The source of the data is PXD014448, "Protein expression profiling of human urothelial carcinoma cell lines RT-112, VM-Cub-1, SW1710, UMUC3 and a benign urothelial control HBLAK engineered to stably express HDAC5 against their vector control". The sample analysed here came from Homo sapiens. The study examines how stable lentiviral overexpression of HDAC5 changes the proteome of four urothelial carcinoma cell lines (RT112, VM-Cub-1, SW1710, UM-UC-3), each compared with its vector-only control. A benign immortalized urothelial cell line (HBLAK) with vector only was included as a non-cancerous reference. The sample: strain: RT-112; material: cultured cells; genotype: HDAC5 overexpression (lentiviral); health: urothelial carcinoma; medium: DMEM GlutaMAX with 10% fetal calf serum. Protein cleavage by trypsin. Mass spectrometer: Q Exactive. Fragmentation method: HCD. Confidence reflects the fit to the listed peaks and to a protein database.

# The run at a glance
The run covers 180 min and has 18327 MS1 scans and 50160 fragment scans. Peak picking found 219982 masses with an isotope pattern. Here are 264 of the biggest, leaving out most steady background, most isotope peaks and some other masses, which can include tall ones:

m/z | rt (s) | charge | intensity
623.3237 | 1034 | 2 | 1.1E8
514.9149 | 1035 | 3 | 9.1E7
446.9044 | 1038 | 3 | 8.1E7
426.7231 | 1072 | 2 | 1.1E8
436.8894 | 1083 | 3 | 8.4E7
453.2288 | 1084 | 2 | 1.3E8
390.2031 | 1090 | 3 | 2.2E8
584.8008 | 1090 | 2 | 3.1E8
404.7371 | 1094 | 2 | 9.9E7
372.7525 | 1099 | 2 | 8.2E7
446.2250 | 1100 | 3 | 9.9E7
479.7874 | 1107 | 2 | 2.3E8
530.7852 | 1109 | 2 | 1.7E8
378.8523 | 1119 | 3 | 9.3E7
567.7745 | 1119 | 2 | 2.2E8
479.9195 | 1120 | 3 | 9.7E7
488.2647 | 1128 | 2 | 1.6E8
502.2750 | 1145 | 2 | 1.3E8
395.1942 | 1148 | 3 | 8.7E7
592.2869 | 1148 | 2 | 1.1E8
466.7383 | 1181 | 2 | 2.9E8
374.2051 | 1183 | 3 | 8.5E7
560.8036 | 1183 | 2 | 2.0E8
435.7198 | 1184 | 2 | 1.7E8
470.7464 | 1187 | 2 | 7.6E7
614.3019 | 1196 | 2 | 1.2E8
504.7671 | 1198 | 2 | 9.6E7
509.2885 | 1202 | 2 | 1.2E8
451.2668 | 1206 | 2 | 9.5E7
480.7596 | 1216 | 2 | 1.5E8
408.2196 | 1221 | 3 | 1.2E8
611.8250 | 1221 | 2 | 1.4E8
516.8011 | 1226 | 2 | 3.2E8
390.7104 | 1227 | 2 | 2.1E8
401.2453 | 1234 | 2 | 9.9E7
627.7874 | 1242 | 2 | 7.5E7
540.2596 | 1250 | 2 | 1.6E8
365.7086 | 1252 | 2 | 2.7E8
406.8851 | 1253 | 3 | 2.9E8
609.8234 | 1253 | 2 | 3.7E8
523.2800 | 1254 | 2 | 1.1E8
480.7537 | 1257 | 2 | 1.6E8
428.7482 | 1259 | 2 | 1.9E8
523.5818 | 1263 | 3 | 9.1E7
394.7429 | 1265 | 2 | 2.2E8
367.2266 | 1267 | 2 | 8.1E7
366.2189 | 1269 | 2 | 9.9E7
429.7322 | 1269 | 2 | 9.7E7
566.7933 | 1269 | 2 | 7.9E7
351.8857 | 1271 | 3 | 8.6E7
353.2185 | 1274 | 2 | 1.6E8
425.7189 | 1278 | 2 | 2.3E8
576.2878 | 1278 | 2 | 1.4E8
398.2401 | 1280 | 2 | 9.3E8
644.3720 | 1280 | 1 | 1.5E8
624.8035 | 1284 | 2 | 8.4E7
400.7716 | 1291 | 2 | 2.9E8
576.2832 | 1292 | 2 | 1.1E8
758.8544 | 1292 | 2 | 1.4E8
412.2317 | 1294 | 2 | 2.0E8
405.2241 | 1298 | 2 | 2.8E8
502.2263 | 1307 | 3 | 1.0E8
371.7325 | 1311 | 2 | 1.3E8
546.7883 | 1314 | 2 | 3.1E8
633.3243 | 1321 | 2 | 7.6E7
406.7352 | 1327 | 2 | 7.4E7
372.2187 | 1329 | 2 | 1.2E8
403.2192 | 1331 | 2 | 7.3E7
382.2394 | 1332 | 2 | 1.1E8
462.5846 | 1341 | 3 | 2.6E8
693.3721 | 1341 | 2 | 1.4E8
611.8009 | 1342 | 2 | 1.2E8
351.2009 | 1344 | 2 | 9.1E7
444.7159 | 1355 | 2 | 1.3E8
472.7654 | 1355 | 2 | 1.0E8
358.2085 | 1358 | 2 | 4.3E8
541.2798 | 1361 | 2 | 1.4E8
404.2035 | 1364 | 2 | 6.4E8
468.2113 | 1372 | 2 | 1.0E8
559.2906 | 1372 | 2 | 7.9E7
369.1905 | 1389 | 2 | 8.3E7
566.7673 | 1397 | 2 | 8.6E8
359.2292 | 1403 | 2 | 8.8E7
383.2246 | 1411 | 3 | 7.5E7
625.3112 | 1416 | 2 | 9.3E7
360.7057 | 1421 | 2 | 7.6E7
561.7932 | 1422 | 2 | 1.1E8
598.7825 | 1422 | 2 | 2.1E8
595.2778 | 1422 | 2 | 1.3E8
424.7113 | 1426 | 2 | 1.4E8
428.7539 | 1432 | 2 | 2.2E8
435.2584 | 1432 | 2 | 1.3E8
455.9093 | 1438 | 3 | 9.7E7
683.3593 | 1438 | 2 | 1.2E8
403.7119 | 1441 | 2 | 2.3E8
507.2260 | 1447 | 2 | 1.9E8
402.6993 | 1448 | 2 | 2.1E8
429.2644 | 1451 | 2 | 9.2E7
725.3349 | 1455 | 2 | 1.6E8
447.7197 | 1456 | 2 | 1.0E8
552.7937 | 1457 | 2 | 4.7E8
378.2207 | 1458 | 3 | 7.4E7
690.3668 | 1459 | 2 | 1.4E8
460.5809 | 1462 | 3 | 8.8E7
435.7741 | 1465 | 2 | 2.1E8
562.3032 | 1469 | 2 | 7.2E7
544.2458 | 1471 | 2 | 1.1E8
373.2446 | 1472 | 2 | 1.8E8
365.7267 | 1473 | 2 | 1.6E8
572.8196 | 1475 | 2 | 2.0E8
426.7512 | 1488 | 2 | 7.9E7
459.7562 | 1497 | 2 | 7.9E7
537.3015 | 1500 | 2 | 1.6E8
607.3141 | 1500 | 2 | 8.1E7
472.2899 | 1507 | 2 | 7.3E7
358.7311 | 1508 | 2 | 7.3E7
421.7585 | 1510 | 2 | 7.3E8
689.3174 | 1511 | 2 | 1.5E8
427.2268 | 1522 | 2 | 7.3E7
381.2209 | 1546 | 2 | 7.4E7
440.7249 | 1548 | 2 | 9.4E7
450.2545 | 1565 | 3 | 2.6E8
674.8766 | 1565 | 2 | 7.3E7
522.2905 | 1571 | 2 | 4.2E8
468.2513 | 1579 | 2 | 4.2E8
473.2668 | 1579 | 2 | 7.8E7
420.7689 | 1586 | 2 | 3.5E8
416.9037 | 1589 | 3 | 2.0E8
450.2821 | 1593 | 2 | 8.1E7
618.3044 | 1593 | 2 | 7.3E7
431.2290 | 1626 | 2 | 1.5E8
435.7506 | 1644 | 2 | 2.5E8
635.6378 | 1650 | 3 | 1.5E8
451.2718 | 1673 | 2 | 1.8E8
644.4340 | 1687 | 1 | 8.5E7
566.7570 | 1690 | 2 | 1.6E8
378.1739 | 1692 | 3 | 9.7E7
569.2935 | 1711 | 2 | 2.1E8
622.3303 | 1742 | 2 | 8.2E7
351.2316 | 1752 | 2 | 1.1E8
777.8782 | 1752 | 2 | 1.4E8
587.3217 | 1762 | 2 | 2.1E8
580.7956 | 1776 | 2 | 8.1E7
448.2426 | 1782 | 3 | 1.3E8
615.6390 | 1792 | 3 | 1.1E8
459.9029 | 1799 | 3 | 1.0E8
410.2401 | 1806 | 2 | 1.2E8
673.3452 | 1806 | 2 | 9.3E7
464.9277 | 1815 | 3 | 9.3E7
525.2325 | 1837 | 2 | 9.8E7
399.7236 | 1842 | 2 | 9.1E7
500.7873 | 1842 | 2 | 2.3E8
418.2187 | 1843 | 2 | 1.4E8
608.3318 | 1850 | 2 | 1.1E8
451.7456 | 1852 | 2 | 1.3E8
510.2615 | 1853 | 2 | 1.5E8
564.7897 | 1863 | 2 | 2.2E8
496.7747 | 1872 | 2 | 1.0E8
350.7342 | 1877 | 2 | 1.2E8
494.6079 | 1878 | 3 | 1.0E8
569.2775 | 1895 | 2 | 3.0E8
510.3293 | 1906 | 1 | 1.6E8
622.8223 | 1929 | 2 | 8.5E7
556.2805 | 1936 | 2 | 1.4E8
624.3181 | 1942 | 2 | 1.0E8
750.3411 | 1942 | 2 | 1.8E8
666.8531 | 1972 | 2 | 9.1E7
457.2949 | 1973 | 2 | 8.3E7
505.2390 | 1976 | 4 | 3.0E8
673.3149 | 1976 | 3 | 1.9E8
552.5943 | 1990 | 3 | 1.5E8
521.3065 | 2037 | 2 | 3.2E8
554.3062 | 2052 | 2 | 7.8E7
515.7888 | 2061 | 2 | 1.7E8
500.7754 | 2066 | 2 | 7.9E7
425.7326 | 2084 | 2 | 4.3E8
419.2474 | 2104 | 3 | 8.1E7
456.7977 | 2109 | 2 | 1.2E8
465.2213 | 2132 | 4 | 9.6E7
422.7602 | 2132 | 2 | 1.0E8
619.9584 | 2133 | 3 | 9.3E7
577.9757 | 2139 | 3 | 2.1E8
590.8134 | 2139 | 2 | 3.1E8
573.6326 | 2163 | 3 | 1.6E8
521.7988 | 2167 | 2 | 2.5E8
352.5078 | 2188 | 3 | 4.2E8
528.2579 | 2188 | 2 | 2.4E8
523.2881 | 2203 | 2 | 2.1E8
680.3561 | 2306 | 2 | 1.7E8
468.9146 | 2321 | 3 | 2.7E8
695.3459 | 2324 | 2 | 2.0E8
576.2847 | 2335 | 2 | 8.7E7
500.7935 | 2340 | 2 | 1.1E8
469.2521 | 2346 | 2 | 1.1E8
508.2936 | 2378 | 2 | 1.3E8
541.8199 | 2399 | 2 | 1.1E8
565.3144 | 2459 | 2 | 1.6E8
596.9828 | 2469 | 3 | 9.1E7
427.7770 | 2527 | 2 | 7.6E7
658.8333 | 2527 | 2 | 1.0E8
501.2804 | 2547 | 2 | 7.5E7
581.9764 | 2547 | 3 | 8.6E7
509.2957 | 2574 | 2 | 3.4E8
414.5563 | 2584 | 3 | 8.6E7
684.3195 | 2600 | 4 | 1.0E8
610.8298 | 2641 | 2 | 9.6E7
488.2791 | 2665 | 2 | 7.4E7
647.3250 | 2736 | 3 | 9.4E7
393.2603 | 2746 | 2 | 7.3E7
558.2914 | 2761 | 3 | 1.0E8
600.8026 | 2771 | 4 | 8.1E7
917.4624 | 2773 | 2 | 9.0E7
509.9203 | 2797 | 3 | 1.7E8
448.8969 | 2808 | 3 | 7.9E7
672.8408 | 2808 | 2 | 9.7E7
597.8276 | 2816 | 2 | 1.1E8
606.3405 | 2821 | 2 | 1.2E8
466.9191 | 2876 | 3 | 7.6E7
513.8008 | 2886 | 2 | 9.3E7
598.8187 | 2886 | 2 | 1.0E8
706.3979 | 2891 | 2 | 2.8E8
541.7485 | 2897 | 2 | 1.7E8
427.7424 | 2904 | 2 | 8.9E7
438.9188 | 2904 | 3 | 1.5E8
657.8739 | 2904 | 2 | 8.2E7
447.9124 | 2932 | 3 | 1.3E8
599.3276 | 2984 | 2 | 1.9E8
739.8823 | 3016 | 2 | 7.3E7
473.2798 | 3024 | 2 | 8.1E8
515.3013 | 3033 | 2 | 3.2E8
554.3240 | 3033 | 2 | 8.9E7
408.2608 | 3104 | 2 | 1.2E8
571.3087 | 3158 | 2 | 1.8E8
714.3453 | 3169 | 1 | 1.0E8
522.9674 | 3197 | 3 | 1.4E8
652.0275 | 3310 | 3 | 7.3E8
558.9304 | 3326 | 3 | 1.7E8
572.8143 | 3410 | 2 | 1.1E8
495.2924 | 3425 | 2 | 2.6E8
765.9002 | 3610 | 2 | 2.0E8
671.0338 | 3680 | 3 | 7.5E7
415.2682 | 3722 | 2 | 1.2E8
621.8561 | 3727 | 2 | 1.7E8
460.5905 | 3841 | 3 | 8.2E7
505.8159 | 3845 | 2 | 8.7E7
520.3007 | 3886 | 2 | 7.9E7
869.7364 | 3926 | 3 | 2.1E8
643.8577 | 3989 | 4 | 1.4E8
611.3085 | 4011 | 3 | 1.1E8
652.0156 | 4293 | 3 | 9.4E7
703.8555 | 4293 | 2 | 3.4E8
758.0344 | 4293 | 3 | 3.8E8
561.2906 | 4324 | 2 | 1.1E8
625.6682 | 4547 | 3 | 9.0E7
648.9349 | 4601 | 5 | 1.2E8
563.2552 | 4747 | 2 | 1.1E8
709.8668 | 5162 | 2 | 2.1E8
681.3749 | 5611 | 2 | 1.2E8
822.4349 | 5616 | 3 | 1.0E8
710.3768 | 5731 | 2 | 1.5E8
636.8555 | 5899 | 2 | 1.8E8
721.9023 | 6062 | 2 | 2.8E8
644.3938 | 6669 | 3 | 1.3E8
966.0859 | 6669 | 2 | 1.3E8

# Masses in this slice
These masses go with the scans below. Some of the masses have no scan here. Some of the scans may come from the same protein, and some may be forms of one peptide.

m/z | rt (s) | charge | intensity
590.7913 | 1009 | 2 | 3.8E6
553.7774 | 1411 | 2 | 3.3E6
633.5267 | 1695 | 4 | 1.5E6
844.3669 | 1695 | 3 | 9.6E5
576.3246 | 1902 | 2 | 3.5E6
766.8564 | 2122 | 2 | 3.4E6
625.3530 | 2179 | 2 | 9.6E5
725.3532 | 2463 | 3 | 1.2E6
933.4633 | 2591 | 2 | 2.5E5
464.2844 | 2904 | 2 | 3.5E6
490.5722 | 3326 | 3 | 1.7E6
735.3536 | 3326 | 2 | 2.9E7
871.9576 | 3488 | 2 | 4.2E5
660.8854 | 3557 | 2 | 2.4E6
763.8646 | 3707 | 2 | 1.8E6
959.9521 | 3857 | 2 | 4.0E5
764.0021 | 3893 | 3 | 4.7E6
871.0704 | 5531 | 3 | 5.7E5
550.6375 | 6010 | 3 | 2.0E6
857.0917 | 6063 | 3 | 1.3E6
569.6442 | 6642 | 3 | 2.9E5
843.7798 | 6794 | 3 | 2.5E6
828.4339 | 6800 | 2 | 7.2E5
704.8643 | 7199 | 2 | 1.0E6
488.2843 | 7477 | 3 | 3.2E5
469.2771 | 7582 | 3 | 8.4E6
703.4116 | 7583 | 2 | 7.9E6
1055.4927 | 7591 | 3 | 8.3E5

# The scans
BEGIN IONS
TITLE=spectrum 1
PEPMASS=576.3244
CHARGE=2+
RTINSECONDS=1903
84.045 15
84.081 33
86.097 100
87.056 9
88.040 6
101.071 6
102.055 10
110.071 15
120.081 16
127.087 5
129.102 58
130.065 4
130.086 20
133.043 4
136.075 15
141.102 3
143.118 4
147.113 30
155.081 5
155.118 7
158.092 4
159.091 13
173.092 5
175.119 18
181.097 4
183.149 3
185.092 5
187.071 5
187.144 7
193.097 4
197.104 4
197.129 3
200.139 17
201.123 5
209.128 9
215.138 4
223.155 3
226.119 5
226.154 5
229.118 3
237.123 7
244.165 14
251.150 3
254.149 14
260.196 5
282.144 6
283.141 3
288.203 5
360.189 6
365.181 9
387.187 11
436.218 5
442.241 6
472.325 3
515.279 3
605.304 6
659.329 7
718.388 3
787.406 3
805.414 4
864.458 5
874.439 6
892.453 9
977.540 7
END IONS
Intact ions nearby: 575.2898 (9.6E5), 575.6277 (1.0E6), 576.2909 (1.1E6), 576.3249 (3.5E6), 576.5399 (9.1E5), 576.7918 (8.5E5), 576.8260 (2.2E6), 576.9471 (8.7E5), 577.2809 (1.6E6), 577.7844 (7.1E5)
Suggested sequence: unassigned

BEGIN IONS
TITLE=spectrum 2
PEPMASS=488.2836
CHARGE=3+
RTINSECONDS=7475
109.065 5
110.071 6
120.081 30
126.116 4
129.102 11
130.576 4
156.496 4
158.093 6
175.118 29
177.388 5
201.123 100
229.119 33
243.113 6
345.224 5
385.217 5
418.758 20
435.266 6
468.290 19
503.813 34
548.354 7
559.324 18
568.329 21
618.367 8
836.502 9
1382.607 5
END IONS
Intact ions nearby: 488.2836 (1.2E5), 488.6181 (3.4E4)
Suggested sequence: DLVEAVAH(+57.02)ILGIR (prob. 0.70)
From: Fatty acid synthase (FASN, P49327), if the peptide is right
Peak labels:
175.118,y1
345.224,y3
836.502,y7
418.758,y7++
468.290,y8++
503.813,y9++
568.329,y10++
229.119,b2
158.093,y1-NH3
559.324,y10-H2O++
201.123,a2
110.071,imm(H)

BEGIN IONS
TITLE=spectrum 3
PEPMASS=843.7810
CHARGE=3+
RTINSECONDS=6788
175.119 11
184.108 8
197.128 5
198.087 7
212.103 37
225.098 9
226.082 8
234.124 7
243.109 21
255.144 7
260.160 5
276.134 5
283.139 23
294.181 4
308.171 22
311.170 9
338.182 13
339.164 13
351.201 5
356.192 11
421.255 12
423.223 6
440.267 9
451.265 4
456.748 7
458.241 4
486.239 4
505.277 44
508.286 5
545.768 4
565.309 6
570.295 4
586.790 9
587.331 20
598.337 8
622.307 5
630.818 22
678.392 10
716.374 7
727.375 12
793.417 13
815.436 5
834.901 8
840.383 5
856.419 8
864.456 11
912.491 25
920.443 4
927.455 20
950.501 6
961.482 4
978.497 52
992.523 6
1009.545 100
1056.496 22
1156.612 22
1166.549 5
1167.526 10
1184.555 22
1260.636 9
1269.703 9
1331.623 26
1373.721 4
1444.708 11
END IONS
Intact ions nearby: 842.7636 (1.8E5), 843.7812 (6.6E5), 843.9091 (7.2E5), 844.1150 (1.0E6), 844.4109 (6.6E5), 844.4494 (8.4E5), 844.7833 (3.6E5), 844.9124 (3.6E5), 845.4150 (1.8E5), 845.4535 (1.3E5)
Suggested sequence: (+57.02)-LHLSGIDANPNALFPPVEFPAPR (prob. 0.45) / LH(+57.02)LSGIDANPNALFPPVEFPAPR (prob. 0.25)
From: Fatty acid synthase (FASN, P49327), if the peptide is right
Peak labels for the leading candidate:
175.119,y1
440.267,y4
587.331,y5
716.374,y6
815.436,y7
912.491,y8
456.748,y8++
1009.545,y9
505.277,y9++
1156.612,y10
1269.703,y11
308.171,b2
421.255,b3
508.286,b4
565.309,b5
678.392,b6
793.417,b7
864.456,b8
978.497,b9
1260.636,b12
630.818,b12++
1373.721,b13
255.144,y2-NH3
570.295,y5-NH3
992.523,y9-NH3
961.482,b9-NH3
586.790,b11-NH3++
622.307,b12-NH3++
950.501,a9
184.108,internal-NP-CO
197.128,internal-PV
212.103,internal-NP
283.139,internal-ANP
294.181,internal-PPV
338.182,internal-HLS
423.223,internal-PPVE

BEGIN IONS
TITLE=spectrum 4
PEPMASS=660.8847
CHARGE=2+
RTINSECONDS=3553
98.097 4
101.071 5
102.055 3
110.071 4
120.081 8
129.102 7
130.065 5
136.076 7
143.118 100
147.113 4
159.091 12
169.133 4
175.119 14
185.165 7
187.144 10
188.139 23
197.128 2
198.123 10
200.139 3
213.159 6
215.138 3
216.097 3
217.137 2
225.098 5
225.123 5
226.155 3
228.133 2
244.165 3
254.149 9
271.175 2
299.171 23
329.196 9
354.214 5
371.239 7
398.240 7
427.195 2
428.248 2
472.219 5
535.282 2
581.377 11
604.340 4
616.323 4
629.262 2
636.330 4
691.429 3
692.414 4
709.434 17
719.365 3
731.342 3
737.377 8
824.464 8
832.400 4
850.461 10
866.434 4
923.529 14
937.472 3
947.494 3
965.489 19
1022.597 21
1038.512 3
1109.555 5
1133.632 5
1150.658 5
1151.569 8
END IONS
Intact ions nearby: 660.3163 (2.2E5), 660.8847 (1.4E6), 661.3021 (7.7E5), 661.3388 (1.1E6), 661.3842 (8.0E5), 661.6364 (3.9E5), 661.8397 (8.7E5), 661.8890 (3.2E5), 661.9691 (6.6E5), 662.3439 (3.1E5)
Suggested sequence: (+57.02)-LQVVDQPLPVR (prob. 0.75)
From: Fatty acid synthase (FASN, P49327), if the peptide is right
Peak labels:
175.119,y1
371.239,y3
581.377,y5
709.434,y6
824.464,y7
923.529,y8
1022.597,y9
1150.658,y10
299.171,b2
398.240,b3
354.214,y3-NH3
692.414,y6-NH3
1133.632,y10-NH3
143.118,a1
271.175,a2
169.133,internal-PV-CO
197.128,internal-PV
200.139,internal-QV-CO
228.133,internal-QV
101.071,imm(Q)

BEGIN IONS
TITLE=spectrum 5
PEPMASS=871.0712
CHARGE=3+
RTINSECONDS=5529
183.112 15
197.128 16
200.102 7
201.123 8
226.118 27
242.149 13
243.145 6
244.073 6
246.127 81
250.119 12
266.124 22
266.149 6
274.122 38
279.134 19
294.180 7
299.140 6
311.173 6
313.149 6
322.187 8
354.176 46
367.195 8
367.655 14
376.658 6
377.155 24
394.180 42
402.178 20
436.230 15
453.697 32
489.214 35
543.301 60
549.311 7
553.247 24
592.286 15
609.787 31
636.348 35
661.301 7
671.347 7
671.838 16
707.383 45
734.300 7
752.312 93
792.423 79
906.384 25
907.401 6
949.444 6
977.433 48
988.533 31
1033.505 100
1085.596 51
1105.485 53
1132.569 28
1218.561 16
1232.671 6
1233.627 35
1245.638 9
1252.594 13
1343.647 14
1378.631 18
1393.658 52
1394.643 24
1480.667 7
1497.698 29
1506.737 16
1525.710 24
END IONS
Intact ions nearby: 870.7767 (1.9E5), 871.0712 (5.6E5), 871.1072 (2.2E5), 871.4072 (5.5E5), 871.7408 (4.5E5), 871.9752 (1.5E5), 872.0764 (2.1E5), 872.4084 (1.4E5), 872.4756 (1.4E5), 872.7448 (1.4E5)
Suggested sequence: (+57.02)-HAQPTC(+57.02)PGAQLC(+57.02)TVYYASLNFR (prob. 0.45) / H(+57.02)AQPTC(+57.02)PGAQLC(+57.02)TVYYASLNFR (prob. 0.25)
From: Fatty acid synthase (FASN, P49327), if the peptide is right
Peak labels for the leading candidate:
322.187,y2
436.230,y3
549.311,y4
636.348,y5
707.383,y6
1033.505,y8
1132.569,y9
1233.627,y10
1393.658,y11
1506.737,y12
266.124,b2
394.180,b3
592.286,b5
752.312,b6
376.658,b6++
906.384,b8
453.697,b8++
977.433,b9
489.214,b9++
1105.485,b10
553.247,b10++
1218.561,b11
609.787,b11++
377.155,b3-NH3
734.300,b6-H2O
367.655,b6-H2O++
183.112,internal-TV-H2O
200.102,internal-AQ
201.123,internal-TV
226.118,internal-QP
242.149,internal-QL
246.127,internal-LC(+57.02)-CO
274.122,internal-LC(+57.02)
354.176,internal-PGAQ
402.178,internal-QLC(+57.02)

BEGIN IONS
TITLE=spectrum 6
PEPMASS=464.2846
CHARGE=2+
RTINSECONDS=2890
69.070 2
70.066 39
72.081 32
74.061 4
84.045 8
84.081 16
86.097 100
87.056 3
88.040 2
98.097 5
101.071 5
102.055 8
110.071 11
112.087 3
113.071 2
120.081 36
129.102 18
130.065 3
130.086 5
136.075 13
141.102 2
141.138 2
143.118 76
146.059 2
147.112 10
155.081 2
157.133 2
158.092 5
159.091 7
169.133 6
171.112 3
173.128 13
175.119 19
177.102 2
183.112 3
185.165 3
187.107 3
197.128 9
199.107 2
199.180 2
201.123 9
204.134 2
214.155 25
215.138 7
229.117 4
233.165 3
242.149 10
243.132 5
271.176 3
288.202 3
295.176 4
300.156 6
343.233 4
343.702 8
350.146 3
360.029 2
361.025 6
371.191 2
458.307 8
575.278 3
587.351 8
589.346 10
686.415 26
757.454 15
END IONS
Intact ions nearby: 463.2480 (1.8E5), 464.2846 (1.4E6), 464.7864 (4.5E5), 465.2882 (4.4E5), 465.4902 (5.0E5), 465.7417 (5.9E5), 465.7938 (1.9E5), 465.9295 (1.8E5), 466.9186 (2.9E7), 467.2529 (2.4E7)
Suggested sequence: (+57.02)-LAVEAVLR (prob. 0.90)
From: T-complex protein 1 subunit beta (CCT2, P78371)
Peak labels:
175.119,y1
288.202,y2
458.307,y4
587.351,y5
686.415,y6
757.454,y7
171.112,b1
242.149,b2
158.092,y1-NH3
271.176,y2-NH3
143.118,a1
214.155,a2
201.123,internal-VE-CO
229.117,internal-VE
300.156,internal-AVE
371.191,internal-AVEA
72.081,imm(V)
84.045,imm(E-H2O)
86.097,imm(L/I)
102.055,imm(E)
112.087,imm(R-NH3)

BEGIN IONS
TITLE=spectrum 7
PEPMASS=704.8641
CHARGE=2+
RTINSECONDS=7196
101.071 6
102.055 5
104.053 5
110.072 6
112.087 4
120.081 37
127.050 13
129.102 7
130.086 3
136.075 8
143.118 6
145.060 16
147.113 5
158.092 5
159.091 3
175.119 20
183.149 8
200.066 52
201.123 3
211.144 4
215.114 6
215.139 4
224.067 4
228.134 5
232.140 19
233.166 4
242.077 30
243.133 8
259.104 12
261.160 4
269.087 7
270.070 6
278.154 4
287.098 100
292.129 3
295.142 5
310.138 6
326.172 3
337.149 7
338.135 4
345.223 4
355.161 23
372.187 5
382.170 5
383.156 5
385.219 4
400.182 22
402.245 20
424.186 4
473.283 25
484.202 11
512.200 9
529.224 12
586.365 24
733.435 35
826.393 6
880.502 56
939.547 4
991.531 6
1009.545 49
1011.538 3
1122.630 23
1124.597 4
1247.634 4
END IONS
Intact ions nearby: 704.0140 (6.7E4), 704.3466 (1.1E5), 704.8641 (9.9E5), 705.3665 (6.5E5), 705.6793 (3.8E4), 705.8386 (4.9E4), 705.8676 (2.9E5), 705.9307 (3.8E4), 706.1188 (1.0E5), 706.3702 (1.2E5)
Suggested sequence: (+57.02)-DNLEFFLAGIGR (prob. 0.35) / D(+57.02)NLEFFLAGIGR (prob. 0.15)
From: Fatty acid synthase (FASN, P49327), if the peptide is right
Peak labels for the leading candidate:
175.119,y1
232.140,y2
345.223,y3
402.245,y4
473.283,y5
586.365,y6
733.435,y7
880.502,y8
1009.545,y9
1122.630,y10
287.098,b2
400.182,b3
529.224,b4
158.092,y1-NH3
215.114,y2-NH3
385.219,y4-NH3
991.531,y9-H2O
269.087,b2-H2O
270.070,b2-NH3
382.170,b3-H2O
383.156,b3-NH3
512.200,b4-NH3
145.060,a1
259.104,a2
372.187,a3
215.139,internal-LE-CO
228.134,internal-NL
233.166,internal-FL-CO
243.133,internal-LE
261.160,internal-FL
295.142,internal-FF
424.186,internal-EFF
102.055,imm(E)
112.087,imm(R-NH3)
120.081,imm(F)

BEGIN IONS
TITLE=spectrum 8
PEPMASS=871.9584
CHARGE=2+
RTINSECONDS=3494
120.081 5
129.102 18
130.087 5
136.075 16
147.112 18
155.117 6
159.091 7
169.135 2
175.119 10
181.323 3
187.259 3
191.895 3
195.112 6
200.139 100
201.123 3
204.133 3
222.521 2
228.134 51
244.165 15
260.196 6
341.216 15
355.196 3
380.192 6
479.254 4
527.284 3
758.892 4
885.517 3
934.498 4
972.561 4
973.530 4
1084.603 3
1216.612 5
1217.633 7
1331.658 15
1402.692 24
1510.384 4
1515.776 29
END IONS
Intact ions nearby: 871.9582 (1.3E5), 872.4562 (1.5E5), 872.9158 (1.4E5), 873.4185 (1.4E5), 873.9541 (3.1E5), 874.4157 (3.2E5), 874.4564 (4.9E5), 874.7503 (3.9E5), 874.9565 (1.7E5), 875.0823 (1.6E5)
Suggested sequence: (+57.02)-GILADEDSSRPVWLK (prob. 0.70)
From: Fatty acid synthase (FASN, P49327), if the peptide is right
Peak labels:
147.112,y1
260.196,y2
885.517,y7
972.561,y8
1216.612,y10
1331.658,y11
1402.692,y12
1515.776,y13
228.134,b2
341.216,b3
527.284,b5
129.102,y1-H2O
130.087,y1-NH3
200.139,a2
159.091,imm(W)

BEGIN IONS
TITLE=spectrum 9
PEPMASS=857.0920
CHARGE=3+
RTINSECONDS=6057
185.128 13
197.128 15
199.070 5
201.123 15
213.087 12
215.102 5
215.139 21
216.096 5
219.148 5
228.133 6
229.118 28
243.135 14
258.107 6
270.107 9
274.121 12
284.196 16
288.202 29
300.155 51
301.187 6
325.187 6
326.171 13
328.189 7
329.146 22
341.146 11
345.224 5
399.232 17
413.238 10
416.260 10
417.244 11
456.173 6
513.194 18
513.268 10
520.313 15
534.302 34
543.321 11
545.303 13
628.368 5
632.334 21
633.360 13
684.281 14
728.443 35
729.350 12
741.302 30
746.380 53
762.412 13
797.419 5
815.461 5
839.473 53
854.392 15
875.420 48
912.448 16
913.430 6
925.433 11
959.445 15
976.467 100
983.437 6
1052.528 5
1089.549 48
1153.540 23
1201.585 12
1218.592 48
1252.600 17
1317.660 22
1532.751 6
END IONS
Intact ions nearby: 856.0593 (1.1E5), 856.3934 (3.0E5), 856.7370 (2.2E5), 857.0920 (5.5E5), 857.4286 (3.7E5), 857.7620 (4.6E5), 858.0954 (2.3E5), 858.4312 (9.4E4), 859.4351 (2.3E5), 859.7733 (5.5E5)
Suggested sequence: AVEIGPDQDLDVVEITENSQELR (prob. 0.99)
From: Transmembrane protease serine 4 (TMPRSS4, Q9NRS4)
Peak labels:
288.202,y2
417.244,y3
545.303,y4
632.334,y5
746.380,y6
875.420,y7
976.467,y8
1089.549,y9
1218.592,y10
1317.660,y11
300.155,b3
413.238,b4
1153.540,b11
1252.600,b12
399.232,y3-H2O
729.350,y6-NH3
959.445,y8-NH3
197.128,internal-IT-H2O
201.123,internal-VE-CO
213.087,internal-PD
215.102,internal-DV
215.139,internal-IT
216.096,internal-SQ
229.118,internal-VE
243.135,internal-EI
258.107,internal-QE
270.107,internal-GPD
341.146,internal-PDQ
456.173,internal-PDQD
684.281,internal-PDQDLD

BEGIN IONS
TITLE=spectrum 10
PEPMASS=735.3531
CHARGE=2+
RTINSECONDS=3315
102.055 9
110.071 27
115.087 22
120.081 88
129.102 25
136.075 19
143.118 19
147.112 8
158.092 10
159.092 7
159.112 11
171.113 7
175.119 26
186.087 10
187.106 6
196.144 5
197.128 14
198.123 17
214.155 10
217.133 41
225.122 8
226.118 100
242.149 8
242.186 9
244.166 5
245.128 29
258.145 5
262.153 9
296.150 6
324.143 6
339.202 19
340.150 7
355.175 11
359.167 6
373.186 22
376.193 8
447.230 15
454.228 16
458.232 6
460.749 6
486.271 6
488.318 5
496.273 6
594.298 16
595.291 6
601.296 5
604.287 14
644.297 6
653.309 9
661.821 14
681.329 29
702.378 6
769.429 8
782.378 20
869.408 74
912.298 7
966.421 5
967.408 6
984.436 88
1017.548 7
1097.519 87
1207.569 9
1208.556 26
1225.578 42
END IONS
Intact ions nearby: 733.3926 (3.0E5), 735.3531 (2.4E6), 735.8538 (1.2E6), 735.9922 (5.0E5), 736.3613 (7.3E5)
Suggested sequence: FPQLDSTSFANSR (prob. 0.99)
From: Fatty acid synthase (FASN, P49327)
Peak labels:
175.119,y1
262.153,y2
376.193,y3
447.230,y4
594.298,y5
681.329,y6
782.378,y7
869.408,y8
984.436,y9
1097.519,y10
1225.578,y11
661.821,y12++
245.128,b2
373.186,b3
486.271,b4
601.296,b5
1208.556,b11
158.092,y1-NH3
359.167,y3-NH3
966.421,y9-H2O
967.408,y9-NH3
1207.569,y11-H2O
604.287,y11-H2O++
653.309,y12-NH3++
355.175,b3-H2O
217.133,a2
186.087,internal-AN
198.123,internal-PQ-CO
214.155,internal-QL-CO
226.118,internal-PQ
242.149,internal-QL
339.202,internal-PQL
454.228,internal-PQLD
120.081,imm(F)

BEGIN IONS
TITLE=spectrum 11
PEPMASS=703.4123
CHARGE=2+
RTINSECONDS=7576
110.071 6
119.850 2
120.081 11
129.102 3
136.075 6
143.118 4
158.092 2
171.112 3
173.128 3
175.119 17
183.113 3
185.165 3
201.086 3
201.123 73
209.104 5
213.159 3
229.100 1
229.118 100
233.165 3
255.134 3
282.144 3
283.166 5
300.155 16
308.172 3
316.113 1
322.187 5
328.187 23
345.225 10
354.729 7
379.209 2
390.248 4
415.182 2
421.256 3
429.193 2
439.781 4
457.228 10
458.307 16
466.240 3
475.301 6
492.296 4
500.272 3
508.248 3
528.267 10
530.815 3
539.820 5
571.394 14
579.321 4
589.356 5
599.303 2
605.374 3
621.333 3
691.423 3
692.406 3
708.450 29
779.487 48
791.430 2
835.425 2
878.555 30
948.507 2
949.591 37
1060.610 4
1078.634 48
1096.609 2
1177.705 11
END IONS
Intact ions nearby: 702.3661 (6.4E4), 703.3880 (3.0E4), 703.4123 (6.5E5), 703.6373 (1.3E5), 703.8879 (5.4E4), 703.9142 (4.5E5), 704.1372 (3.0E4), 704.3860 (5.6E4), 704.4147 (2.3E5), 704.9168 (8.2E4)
Suggested sequence: DLVEAVAHILGIR (prob. 0.99)
From: Fatty acid synthase (FASN, P49327)
Peak labels:
175.119,y1
345.225,y3
458.307,y4
571.394,y5
708.450,y6
354.729,y6++
779.487,y7
390.248,y7++
878.555,y8
439.781,y8++
949.591,y9
475.301,y9++
1078.634,y10
539.820,y10++
1177.705,y11
589.356,y11++
229.118,b2
328.187,b3
457.228,b4
528.267,b5
835.425,b8
948.507,b9
158.092,y1-NH3
691.423,y6-NH3
530.815,y10-H2O++
201.123,a2
500.272,a5
143.118,internal-AV-CO
171.112,internal-AV
185.165,internal-LV-CO
201.086,internal-EA
209.104,internal-AH
213.159,internal-LV
282.144,internal-VEA-H2O
300.155,internal-VEA
308.172,internal-VAH
322.187,internal-AHI
379.209,internal-AVAH
421.256,internal-VAHI
110.071,imm(H)

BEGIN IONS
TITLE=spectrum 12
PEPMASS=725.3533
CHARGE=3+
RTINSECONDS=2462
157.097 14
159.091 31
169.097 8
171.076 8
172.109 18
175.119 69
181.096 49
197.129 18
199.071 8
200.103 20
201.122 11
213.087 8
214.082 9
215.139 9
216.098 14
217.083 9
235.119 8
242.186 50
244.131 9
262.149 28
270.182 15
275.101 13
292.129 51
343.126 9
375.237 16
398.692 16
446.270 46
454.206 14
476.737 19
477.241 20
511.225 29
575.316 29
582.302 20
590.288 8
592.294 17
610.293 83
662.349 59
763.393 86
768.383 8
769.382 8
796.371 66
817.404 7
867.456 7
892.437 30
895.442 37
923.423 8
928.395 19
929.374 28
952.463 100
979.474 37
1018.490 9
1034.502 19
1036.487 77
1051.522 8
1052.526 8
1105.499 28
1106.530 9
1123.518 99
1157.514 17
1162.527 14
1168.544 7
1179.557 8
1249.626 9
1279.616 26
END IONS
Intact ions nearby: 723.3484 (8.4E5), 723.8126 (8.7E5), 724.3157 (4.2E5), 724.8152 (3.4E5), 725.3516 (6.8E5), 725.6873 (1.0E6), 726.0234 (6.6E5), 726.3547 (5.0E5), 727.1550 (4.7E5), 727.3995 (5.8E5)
Suggested sequence: (+57.02)-GTHTGVWVGVSGSETSEALSR (prob. 0.70)
From: Fatty acid synthase (FASN, P49327), if the peptide is right
Peak labels:
175.119,y1
262.149,y2
375.237,y3
446.270,y4
575.316,y5
662.349,y6
763.393,y7
892.437,y8
979.474,y9
1036.487,y10
1123.518,y11
1279.616,y13
216.098,b2
454.206,b4
511.225,b5
610.293,b6
796.371,b7
398.692,b7++
895.442,b8
952.463,b9
476.737,b9++
1051.522,b10
1018.490,y10-H2O
1105.499,y11-H2O
592.294,b6-H2O
582.302,a6
768.383,a7
157.097,internal-GV
199.071,internal-SE-H2O
201.122,internal-LS
217.083,internal-SE
244.131,internal-GVS
159.091,imm(W)
477.241,b9++ isotope
1052.526,b10 isotope

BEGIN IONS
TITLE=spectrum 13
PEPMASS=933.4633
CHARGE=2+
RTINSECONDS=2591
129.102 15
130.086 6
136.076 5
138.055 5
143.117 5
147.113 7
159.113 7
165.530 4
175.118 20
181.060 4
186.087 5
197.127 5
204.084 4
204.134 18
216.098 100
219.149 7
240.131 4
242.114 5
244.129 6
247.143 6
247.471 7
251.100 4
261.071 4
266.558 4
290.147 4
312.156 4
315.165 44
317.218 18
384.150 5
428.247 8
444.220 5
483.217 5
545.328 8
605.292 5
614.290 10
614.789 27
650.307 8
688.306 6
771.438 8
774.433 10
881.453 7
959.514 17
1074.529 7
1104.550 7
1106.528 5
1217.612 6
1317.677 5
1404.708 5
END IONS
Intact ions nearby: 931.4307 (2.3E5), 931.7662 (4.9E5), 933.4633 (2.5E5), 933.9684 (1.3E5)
Suggested sequence: SQVFSTAADGQTQVEIK(+57.02) (prob. 0.30) / SQVFSTAADGQTQVE(+57.02)IK (prob. 0.20)
From: Stress-70 protein, mitochondrial (HSPA9, P38646), if the peptide is right
Peak labels for the leading candidate:
204.134,y1
317.218,y2
545.328,y4
774.433,y6
959.514,y8
1074.529,y9
216.098,b2
315.165,b3
650.307,b6
428.247,y3-H2O
444.220,b4-H2O
186.087,internal-GQ
219.149,internal-VF-CO
244.129,internal-TAA
247.143,internal-VF

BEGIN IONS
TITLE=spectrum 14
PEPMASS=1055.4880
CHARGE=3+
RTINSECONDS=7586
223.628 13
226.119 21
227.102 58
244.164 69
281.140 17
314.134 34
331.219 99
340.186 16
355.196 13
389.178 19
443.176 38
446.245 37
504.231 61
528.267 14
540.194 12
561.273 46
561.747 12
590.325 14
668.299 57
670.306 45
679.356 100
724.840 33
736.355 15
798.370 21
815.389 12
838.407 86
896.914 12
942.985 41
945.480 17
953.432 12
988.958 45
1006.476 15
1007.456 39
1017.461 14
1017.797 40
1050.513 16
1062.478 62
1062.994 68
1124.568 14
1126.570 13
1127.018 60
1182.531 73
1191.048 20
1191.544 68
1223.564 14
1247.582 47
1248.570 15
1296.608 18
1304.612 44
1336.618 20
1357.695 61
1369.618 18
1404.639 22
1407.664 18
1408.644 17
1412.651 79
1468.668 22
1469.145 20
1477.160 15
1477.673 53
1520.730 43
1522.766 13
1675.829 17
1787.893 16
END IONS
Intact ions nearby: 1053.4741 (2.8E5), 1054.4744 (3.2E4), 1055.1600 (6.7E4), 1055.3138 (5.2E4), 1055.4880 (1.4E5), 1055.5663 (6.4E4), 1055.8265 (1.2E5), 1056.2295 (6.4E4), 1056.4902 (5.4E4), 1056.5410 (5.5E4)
Suggested sequence: LPESENLQEFWDNLIGGVDMVTDDDRR isolated at M+1 (prob. 0.85)
From: Fatty acid synthase (FASN, P49327)
Peak labels:
331.219,y2
446.245,y3
223.628,y3++
561.273,y4
281.140,y4++
389.178,y6++
1007.456,y8
504.231,y8++
561.747,y9++
668.299,y12++
724.840,y13++
1675.829,y15
838.407,y15++
988.958,y17++
1062.478,y18++
1127.018,y19++
1191.048,y20++
1247.582,y21++
1304.612,y22++
1412.651,y24++
1477.160,y25++
1017.461,y26+++
340.186,b3
670.306,b6
1182.531,y20-NH3++
1468.668,y25-NH3++
227.102,internal-PE
314.134,internal-PES
443.176,internal-PESE
1017.797,y26+++ isotope
1191.544,y20++ isotope
1477.673,y25++ isotope

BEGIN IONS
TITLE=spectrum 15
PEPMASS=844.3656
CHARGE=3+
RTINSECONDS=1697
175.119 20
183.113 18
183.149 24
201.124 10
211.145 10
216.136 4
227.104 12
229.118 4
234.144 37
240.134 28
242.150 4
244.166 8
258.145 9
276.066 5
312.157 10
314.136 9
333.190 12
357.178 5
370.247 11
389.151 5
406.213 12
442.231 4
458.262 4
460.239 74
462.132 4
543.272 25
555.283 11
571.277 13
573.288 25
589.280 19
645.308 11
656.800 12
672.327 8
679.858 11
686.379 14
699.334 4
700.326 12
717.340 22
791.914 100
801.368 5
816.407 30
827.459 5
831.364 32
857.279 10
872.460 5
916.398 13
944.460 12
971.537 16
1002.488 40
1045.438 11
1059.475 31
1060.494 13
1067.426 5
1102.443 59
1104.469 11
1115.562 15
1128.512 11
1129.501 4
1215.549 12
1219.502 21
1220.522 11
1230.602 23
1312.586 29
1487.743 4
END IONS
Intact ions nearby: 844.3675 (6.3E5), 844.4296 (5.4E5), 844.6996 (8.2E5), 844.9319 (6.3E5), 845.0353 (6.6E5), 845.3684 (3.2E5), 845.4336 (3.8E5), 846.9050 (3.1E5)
Suggested sequence: KQLC(+57.02)DGELDC(+57.02)PLGEDEEHC(+57.02)VK (prob. 0.99)
From: Transmembrane protease serine 4 (TMPRSS4, Q9NRS4)
Peak labels:
406.213,y3
543.272,y4
672.327,y5
801.368,y6
916.398,y7
1045.438,y8
1102.443,y9
1215.549,y10
1312.586,y11
656.800,y11++
370.247,b3
645.308,b5
831.364,b7
944.460,b8
1059.475,b9
1219.502,b10
240.134,b2-NH3
389.151,internal-LC(+57.02)D
462.132,internal-C(+57.02)DGE
Likely also present: VTEKDIWVQEPESK [z=2] - b2 201.124, y2 234.144, b4 458.262, y4 460.239, b5 573.288, b6 686.379, b7 872.460, y8 1002.488, y10 1230.602, y12 1487.743

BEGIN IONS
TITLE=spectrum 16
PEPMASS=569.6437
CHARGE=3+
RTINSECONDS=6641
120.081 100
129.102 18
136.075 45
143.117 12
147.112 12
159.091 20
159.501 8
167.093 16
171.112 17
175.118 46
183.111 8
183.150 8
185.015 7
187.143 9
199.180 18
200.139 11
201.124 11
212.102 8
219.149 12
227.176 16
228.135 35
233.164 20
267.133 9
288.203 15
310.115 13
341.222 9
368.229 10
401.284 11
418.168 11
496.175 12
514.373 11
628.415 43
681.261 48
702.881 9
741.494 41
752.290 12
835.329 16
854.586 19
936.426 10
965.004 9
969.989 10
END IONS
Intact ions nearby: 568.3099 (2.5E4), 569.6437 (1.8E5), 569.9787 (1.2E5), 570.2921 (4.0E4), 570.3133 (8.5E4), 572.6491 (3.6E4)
Suggested sequence: (+57.02)-HDADGQATLLNLLLR (prob. 0.55) / H(+57.02)DADGQATLLNLLLR (prob. 0.15)
From: 26S proteasome non-ATPase regulatory subunit 3 (PSMD3, O43242), if the peptide is right
Peak labels for the leading candidate:
175.118,y1
288.203,y2
401.284,y3
514.373,y4
628.415,y5
741.494,y6
854.586,y7
310.115,b2
496.175,b4
681.261,b6
752.290,b7
835.329,b8-H2O
418.168,b8-H2O++
167.093,a1
199.180,internal-LL-CO
200.139,internal-LN-CO
227.176,internal-LL
228.135,internal-LN

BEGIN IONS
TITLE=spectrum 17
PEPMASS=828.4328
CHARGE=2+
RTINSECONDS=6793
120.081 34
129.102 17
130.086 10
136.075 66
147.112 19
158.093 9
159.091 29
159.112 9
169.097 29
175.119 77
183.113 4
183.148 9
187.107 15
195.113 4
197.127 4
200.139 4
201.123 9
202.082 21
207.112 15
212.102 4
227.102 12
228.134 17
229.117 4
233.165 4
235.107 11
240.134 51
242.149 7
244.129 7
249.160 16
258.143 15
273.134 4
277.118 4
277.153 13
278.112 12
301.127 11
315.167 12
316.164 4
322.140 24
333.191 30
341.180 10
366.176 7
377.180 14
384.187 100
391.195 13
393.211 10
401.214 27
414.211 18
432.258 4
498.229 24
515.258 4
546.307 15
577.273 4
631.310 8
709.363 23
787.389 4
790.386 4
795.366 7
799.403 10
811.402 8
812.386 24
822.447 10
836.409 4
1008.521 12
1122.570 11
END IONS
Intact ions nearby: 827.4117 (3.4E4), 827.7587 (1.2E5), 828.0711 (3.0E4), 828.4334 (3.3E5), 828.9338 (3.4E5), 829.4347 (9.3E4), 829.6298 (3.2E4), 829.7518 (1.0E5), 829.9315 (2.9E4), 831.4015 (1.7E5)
Suggested sequence: VSAYLNWIYNVWK (prob. 0.99)
From: Transmembrane protease serine 4 (TMPRSS4, Q9NRS4)
Peak labels:
147.112,y1
333.191,y2
432.258,y3
546.307,y4
709.363,y5
822.447,y6
1008.521,y7
1122.570,y8
187.107,b2
258.143,b3
129.102,y1-H2O
130.086,y1-NH3
316.164,y2-NH3
169.097,b2-H2O
240.134,b3-H2O
631.310,b6-NH3
159.112,a2
322.140,internal-SAY
377.180,internal-YNV
391.195,internal-YLN
414.211,internal-LNW
577.273,internal-YLNW
136.075,imm(Y)
159.091,imm(W)

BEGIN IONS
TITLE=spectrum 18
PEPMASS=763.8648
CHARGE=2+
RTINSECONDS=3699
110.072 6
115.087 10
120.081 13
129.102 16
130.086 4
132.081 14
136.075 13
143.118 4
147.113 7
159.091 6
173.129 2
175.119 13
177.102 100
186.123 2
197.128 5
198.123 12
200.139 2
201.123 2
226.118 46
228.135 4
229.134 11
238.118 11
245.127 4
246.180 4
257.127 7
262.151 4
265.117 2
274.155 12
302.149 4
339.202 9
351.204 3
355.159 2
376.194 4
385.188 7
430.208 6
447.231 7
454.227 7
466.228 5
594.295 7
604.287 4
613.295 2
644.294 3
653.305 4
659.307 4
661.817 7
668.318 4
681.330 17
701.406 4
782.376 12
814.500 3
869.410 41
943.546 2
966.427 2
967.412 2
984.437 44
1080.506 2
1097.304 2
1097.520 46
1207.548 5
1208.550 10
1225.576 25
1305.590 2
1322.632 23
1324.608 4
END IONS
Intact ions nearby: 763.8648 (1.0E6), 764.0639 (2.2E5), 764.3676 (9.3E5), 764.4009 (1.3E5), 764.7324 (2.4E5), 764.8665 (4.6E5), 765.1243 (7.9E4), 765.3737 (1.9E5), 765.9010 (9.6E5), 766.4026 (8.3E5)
Compared with scan 10, this peptide measures about 57.02 Da heavier. Shared peaks include scan 10's y5, y6, y7, y8, y9, y10, y11 and y12++. Moved by the same mass: scan 10's b2 to 302.149, b3 to 430.208.
Suggested sequence: (+57.02)-FPQLDSTSFANSR (prob. 0.75)
From: Fatty acid synthase (FASN, P49327), if the peptide is right
Peak labels:
175.119,y1
262.151,y2
376.194,y3
447.231,y4
594.295,y5
681.330,y6
782.376,y7
869.410,y8
984.437,y9
1097.520,y10
1225.576,y11
613.295,y11++
1322.632,y12
661.817,y12++
302.149,b2
430.208,b3
1080.506,b9
245.127,y2-NH3
966.427,y9-H2O
967.412,y9-NH3
1208.550,y11-NH3
604.287,y11-H2O++
653.305,y12-NH3++
177.102,a1
274.155,a2
198.123,internal-PQ-CO
226.118,internal-PQ
339.202,internal-PQL
454.227,internal-PQLD
120.081,imm(F)

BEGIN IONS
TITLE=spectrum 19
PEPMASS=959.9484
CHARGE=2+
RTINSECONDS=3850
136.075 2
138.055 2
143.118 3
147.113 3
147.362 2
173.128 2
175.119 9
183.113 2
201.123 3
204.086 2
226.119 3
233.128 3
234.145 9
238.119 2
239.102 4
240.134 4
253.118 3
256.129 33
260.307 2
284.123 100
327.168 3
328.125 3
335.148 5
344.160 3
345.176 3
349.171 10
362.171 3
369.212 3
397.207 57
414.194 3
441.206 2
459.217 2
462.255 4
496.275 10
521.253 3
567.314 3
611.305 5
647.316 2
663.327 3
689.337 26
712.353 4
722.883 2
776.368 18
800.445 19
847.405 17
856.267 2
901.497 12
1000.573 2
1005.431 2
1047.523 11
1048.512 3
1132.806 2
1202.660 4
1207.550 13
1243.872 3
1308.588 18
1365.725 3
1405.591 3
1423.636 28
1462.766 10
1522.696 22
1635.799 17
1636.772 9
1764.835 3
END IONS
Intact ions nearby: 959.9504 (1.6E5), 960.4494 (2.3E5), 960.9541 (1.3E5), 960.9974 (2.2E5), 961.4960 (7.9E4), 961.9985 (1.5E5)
Suggested sequence: (+57.02)-PEIVDTC(+57.02)SLASPASVC(+57.02)R (prob. 0.85)
From: Leukotriene A-4 hydrolase (LTA4H, P09960)
Peak labels:
175.119,y1
335.148,y2
521.253,y4
689.337,y6
776.368,y7
847.405,y8
1047.523,y10
1207.550,y11
1308.588,y12
1423.636,y13
1522.696,y14
1635.799,y15
1764.835,y16
284.123,b2
397.207,b3
496.275,b4
611.305,b5
712.353,b6
256.129,a2
369.212,a3
173.128,internal-SL-CO
183.113,internal-SL-H2O
201.123,internal-SL
327.168,internal-ASPA

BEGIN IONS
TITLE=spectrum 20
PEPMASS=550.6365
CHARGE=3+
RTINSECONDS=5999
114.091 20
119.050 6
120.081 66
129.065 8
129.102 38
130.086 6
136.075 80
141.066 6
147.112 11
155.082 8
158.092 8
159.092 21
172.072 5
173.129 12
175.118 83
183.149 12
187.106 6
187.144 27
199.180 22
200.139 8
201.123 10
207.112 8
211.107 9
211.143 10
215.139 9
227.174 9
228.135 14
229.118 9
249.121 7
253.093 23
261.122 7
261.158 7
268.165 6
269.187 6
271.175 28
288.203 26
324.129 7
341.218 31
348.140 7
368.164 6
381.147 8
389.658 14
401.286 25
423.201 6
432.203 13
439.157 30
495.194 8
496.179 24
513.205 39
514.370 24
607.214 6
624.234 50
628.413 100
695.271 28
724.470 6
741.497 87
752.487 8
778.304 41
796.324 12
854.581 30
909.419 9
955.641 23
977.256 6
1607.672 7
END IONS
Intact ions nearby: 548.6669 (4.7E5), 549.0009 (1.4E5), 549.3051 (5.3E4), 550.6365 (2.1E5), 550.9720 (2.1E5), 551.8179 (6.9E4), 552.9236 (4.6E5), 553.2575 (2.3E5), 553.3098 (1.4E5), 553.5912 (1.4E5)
Suggested sequence: HDADGQATLLNLLLR (prob. 0.99)
From: 26S proteasome non-ATPase regulatory subunit 3 (PSMD3, O43242)
Peak labels:
175.118,y1
288.203,y2
401.286,y3
514.370,y4
628.413,y5
741.497,y6
854.581,y7
253.093,b2
324.129,b3
439.157,b4
496.179,b5
624.234,b6
695.271,b7
348.140,b7++
796.324,b8
158.092,y1-NH3
271.175,y2-NH3
724.470,y6-NH3
607.214,b6-NH3
778.304,b8-H2O
389.658,b8-H2O++
187.144,internal-TL-CO
199.180,internal-LL-CO
200.139,internal-LN-CO
215.139,internal-TL
227.174,internal-LL
228.135,internal-LN
341.218,internal-LLN

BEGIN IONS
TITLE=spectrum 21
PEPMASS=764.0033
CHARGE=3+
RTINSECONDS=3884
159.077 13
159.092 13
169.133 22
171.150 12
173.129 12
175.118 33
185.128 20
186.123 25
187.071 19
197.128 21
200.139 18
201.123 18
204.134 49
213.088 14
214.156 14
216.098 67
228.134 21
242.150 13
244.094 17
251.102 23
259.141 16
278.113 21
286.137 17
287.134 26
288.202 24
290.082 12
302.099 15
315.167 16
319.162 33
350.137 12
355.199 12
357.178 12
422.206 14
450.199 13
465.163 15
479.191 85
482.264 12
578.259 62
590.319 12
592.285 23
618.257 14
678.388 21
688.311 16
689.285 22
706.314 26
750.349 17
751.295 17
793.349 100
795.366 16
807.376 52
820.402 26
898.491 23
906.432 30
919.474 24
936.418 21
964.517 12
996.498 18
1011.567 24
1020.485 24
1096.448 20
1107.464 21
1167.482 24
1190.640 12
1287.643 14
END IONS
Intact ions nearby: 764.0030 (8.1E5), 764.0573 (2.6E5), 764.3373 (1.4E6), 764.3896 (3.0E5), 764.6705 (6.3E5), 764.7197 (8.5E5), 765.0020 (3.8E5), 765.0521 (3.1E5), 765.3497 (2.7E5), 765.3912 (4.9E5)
Suggested sequence: TGGAYGEDLGADYNLSQVC(+57.02)DGK (prob. 0.99)
From: Fatty acid synthase (FASN, P49327)
Peak labels:
204.134,y2
319.162,y3
479.191,y4
578.259,y5
706.314,y6
793.349,y7
906.432,y8
1020.485,y9
592.285,y10++
159.077,b2
216.098,b3
287.134,b4
450.199,b5
751.295,b8
1107.464,b12
186.123,y2-H2O
688.311,y6-H2O
689.285,y6-NH3
618.257,b7-H2O
259.141,a4
422.206,a5
173.129,internal-LS-CO
187.071,internal-GE
200.139,internal-NL-CO
201.123,internal-LS
228.134,internal-NL
242.150,internal-LGA
244.094,internal-GAD
278.113,internal-YN
286.137,internal-DLG
302.099,internal-GED
315.167,internal-NLS
350.137,internal-YGE
357.178,internal-DLGA
465.163,internal-YGED

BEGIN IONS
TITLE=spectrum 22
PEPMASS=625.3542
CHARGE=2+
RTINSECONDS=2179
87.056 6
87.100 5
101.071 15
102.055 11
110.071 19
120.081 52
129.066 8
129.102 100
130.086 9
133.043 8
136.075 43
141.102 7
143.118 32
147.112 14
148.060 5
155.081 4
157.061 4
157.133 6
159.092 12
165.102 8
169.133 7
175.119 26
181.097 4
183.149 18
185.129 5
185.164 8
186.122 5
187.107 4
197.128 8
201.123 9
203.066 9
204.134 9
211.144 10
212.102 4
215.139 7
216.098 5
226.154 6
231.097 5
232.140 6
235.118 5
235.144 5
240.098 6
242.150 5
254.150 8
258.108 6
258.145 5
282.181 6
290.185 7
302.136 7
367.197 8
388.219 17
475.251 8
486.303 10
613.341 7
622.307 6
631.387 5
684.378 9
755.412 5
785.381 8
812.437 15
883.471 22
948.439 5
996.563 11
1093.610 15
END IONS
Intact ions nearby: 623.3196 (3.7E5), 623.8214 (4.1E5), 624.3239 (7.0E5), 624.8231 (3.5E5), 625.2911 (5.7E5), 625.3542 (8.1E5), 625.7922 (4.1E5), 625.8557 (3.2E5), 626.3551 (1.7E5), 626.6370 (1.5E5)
Suggested sequence: (+57.02)-VPLAGAAGGPGIGR (prob. 0.85)
From: Small nuclear ribonucleoprotein-associated proteins B and B' (SNRPB, P14678)
Peak labels:
175.119,y1
232.140,y2
613.341,y7
684.378,y8
755.412,y9
812.437,y10
883.471,y11
996.563,y12
1093.610,y13
254.150,b2
129.102,a1
226.154,a2
212.102,internal-GGP
242.150,internal-LAG
282.181,internal-PLA

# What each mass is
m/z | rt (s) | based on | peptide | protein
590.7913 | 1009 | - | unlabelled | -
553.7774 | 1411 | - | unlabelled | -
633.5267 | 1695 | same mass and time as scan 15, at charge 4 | KQLC(+57.02)DGELDC(+57.02)PLGEDEEHC(+57.02)VK | TMPRSS4
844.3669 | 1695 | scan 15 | KQLC(+57.02)DGELDC(+57.02)PLGEDEEHC(+57.02)VK | TMPRSS4
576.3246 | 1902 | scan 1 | unlabelled | -
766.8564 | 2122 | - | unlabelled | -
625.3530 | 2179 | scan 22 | (+57.02)-VPLAGAAGGPGIGR | SNRPB
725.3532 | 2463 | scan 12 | (+57.02)-GTHTGVWVGVSGSETSEALSR (uncertain) | FASN, if the peptide is right
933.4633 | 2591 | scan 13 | SQVFSTAADGQTQVEIK(+57.02) (only a guess) | HSPA9, if the peptide is right
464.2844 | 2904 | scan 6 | (+57.02)-LAVEAVLR | CCT2
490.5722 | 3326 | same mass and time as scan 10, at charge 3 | FPQLDSTSFANSR | FASN
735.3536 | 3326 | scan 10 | FPQLDSTSFANSR | FASN
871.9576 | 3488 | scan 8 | (+57.02)-GILADEDSSRPVWLK (uncertain) | FASN, if the peptide is right
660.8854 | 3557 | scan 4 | (+57.02)-LQVVDQPLPVR (uncertain) | FASN, if the peptide is right
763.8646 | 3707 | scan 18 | (+57.02)-FPQLDSTSFANSR (uncertain) | FASN, if the peptide is right
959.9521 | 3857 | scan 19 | (+57.02)-PEIVDTC(+57.02)SLASPASVC(+57.02)R | LTA4H
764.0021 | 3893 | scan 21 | TGGAYGEDLGADYNLSQVC(+57.02)DGK | FASN
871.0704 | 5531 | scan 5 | (+57.02)-HAQPTC(+57.02)PGAQLC(+57.02)TVYYASLNFR (only a guess) | FASN, if the peptide is right
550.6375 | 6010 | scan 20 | HDADGQATLLNLLLR | PSMD3
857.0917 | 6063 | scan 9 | AVEIGPDQDLDVVEITENSQELR | TMPRSS4
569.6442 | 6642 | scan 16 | (+57.02)-HDADGQATLLNLLLR (uncertain) | PSMD3, if the peptide is right
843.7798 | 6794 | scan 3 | (+57.02)-LHLSGIDANPNALFPPVEFPAPR (only a guess) | FASN, if the peptide is right
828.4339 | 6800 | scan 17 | VSAYLNWIYNVWK | TMPRSS4
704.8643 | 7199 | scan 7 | (+57.02)-DNLEFFLAGIGR (only a guess) | FASN, if the peptide is right
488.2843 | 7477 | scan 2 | DLVEAVAH(+57.02)ILGIR (uncertain) | FASN, if the peptide is right
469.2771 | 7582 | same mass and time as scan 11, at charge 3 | DLVEAVAHILGIR | FASN
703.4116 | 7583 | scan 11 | DLVEAVAHILGIR | FASN
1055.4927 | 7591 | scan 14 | LPESENLQEFWDNLIGGVDMVTDDDRR isolated at M+1 | FASN

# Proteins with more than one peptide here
- Scans 9, 15 and 17: 3 peptides of Transmembrane protease serine 4 (TMPRSS4, Q9NRS4). These scans cover residues 74-94, 153-175 and 422-434 of its 437 residues.
- Scans 10, 11, 14 and 21: 4 peptides of Fatty acid synthase (FASN, P49327). These scans cover residues 13-39, 1712-1724, 2126-2138 and 2450-2471 of its 2511 residues. Scans 2, 3, 4, 5, 7, 8, 12 and 18 may belong here too.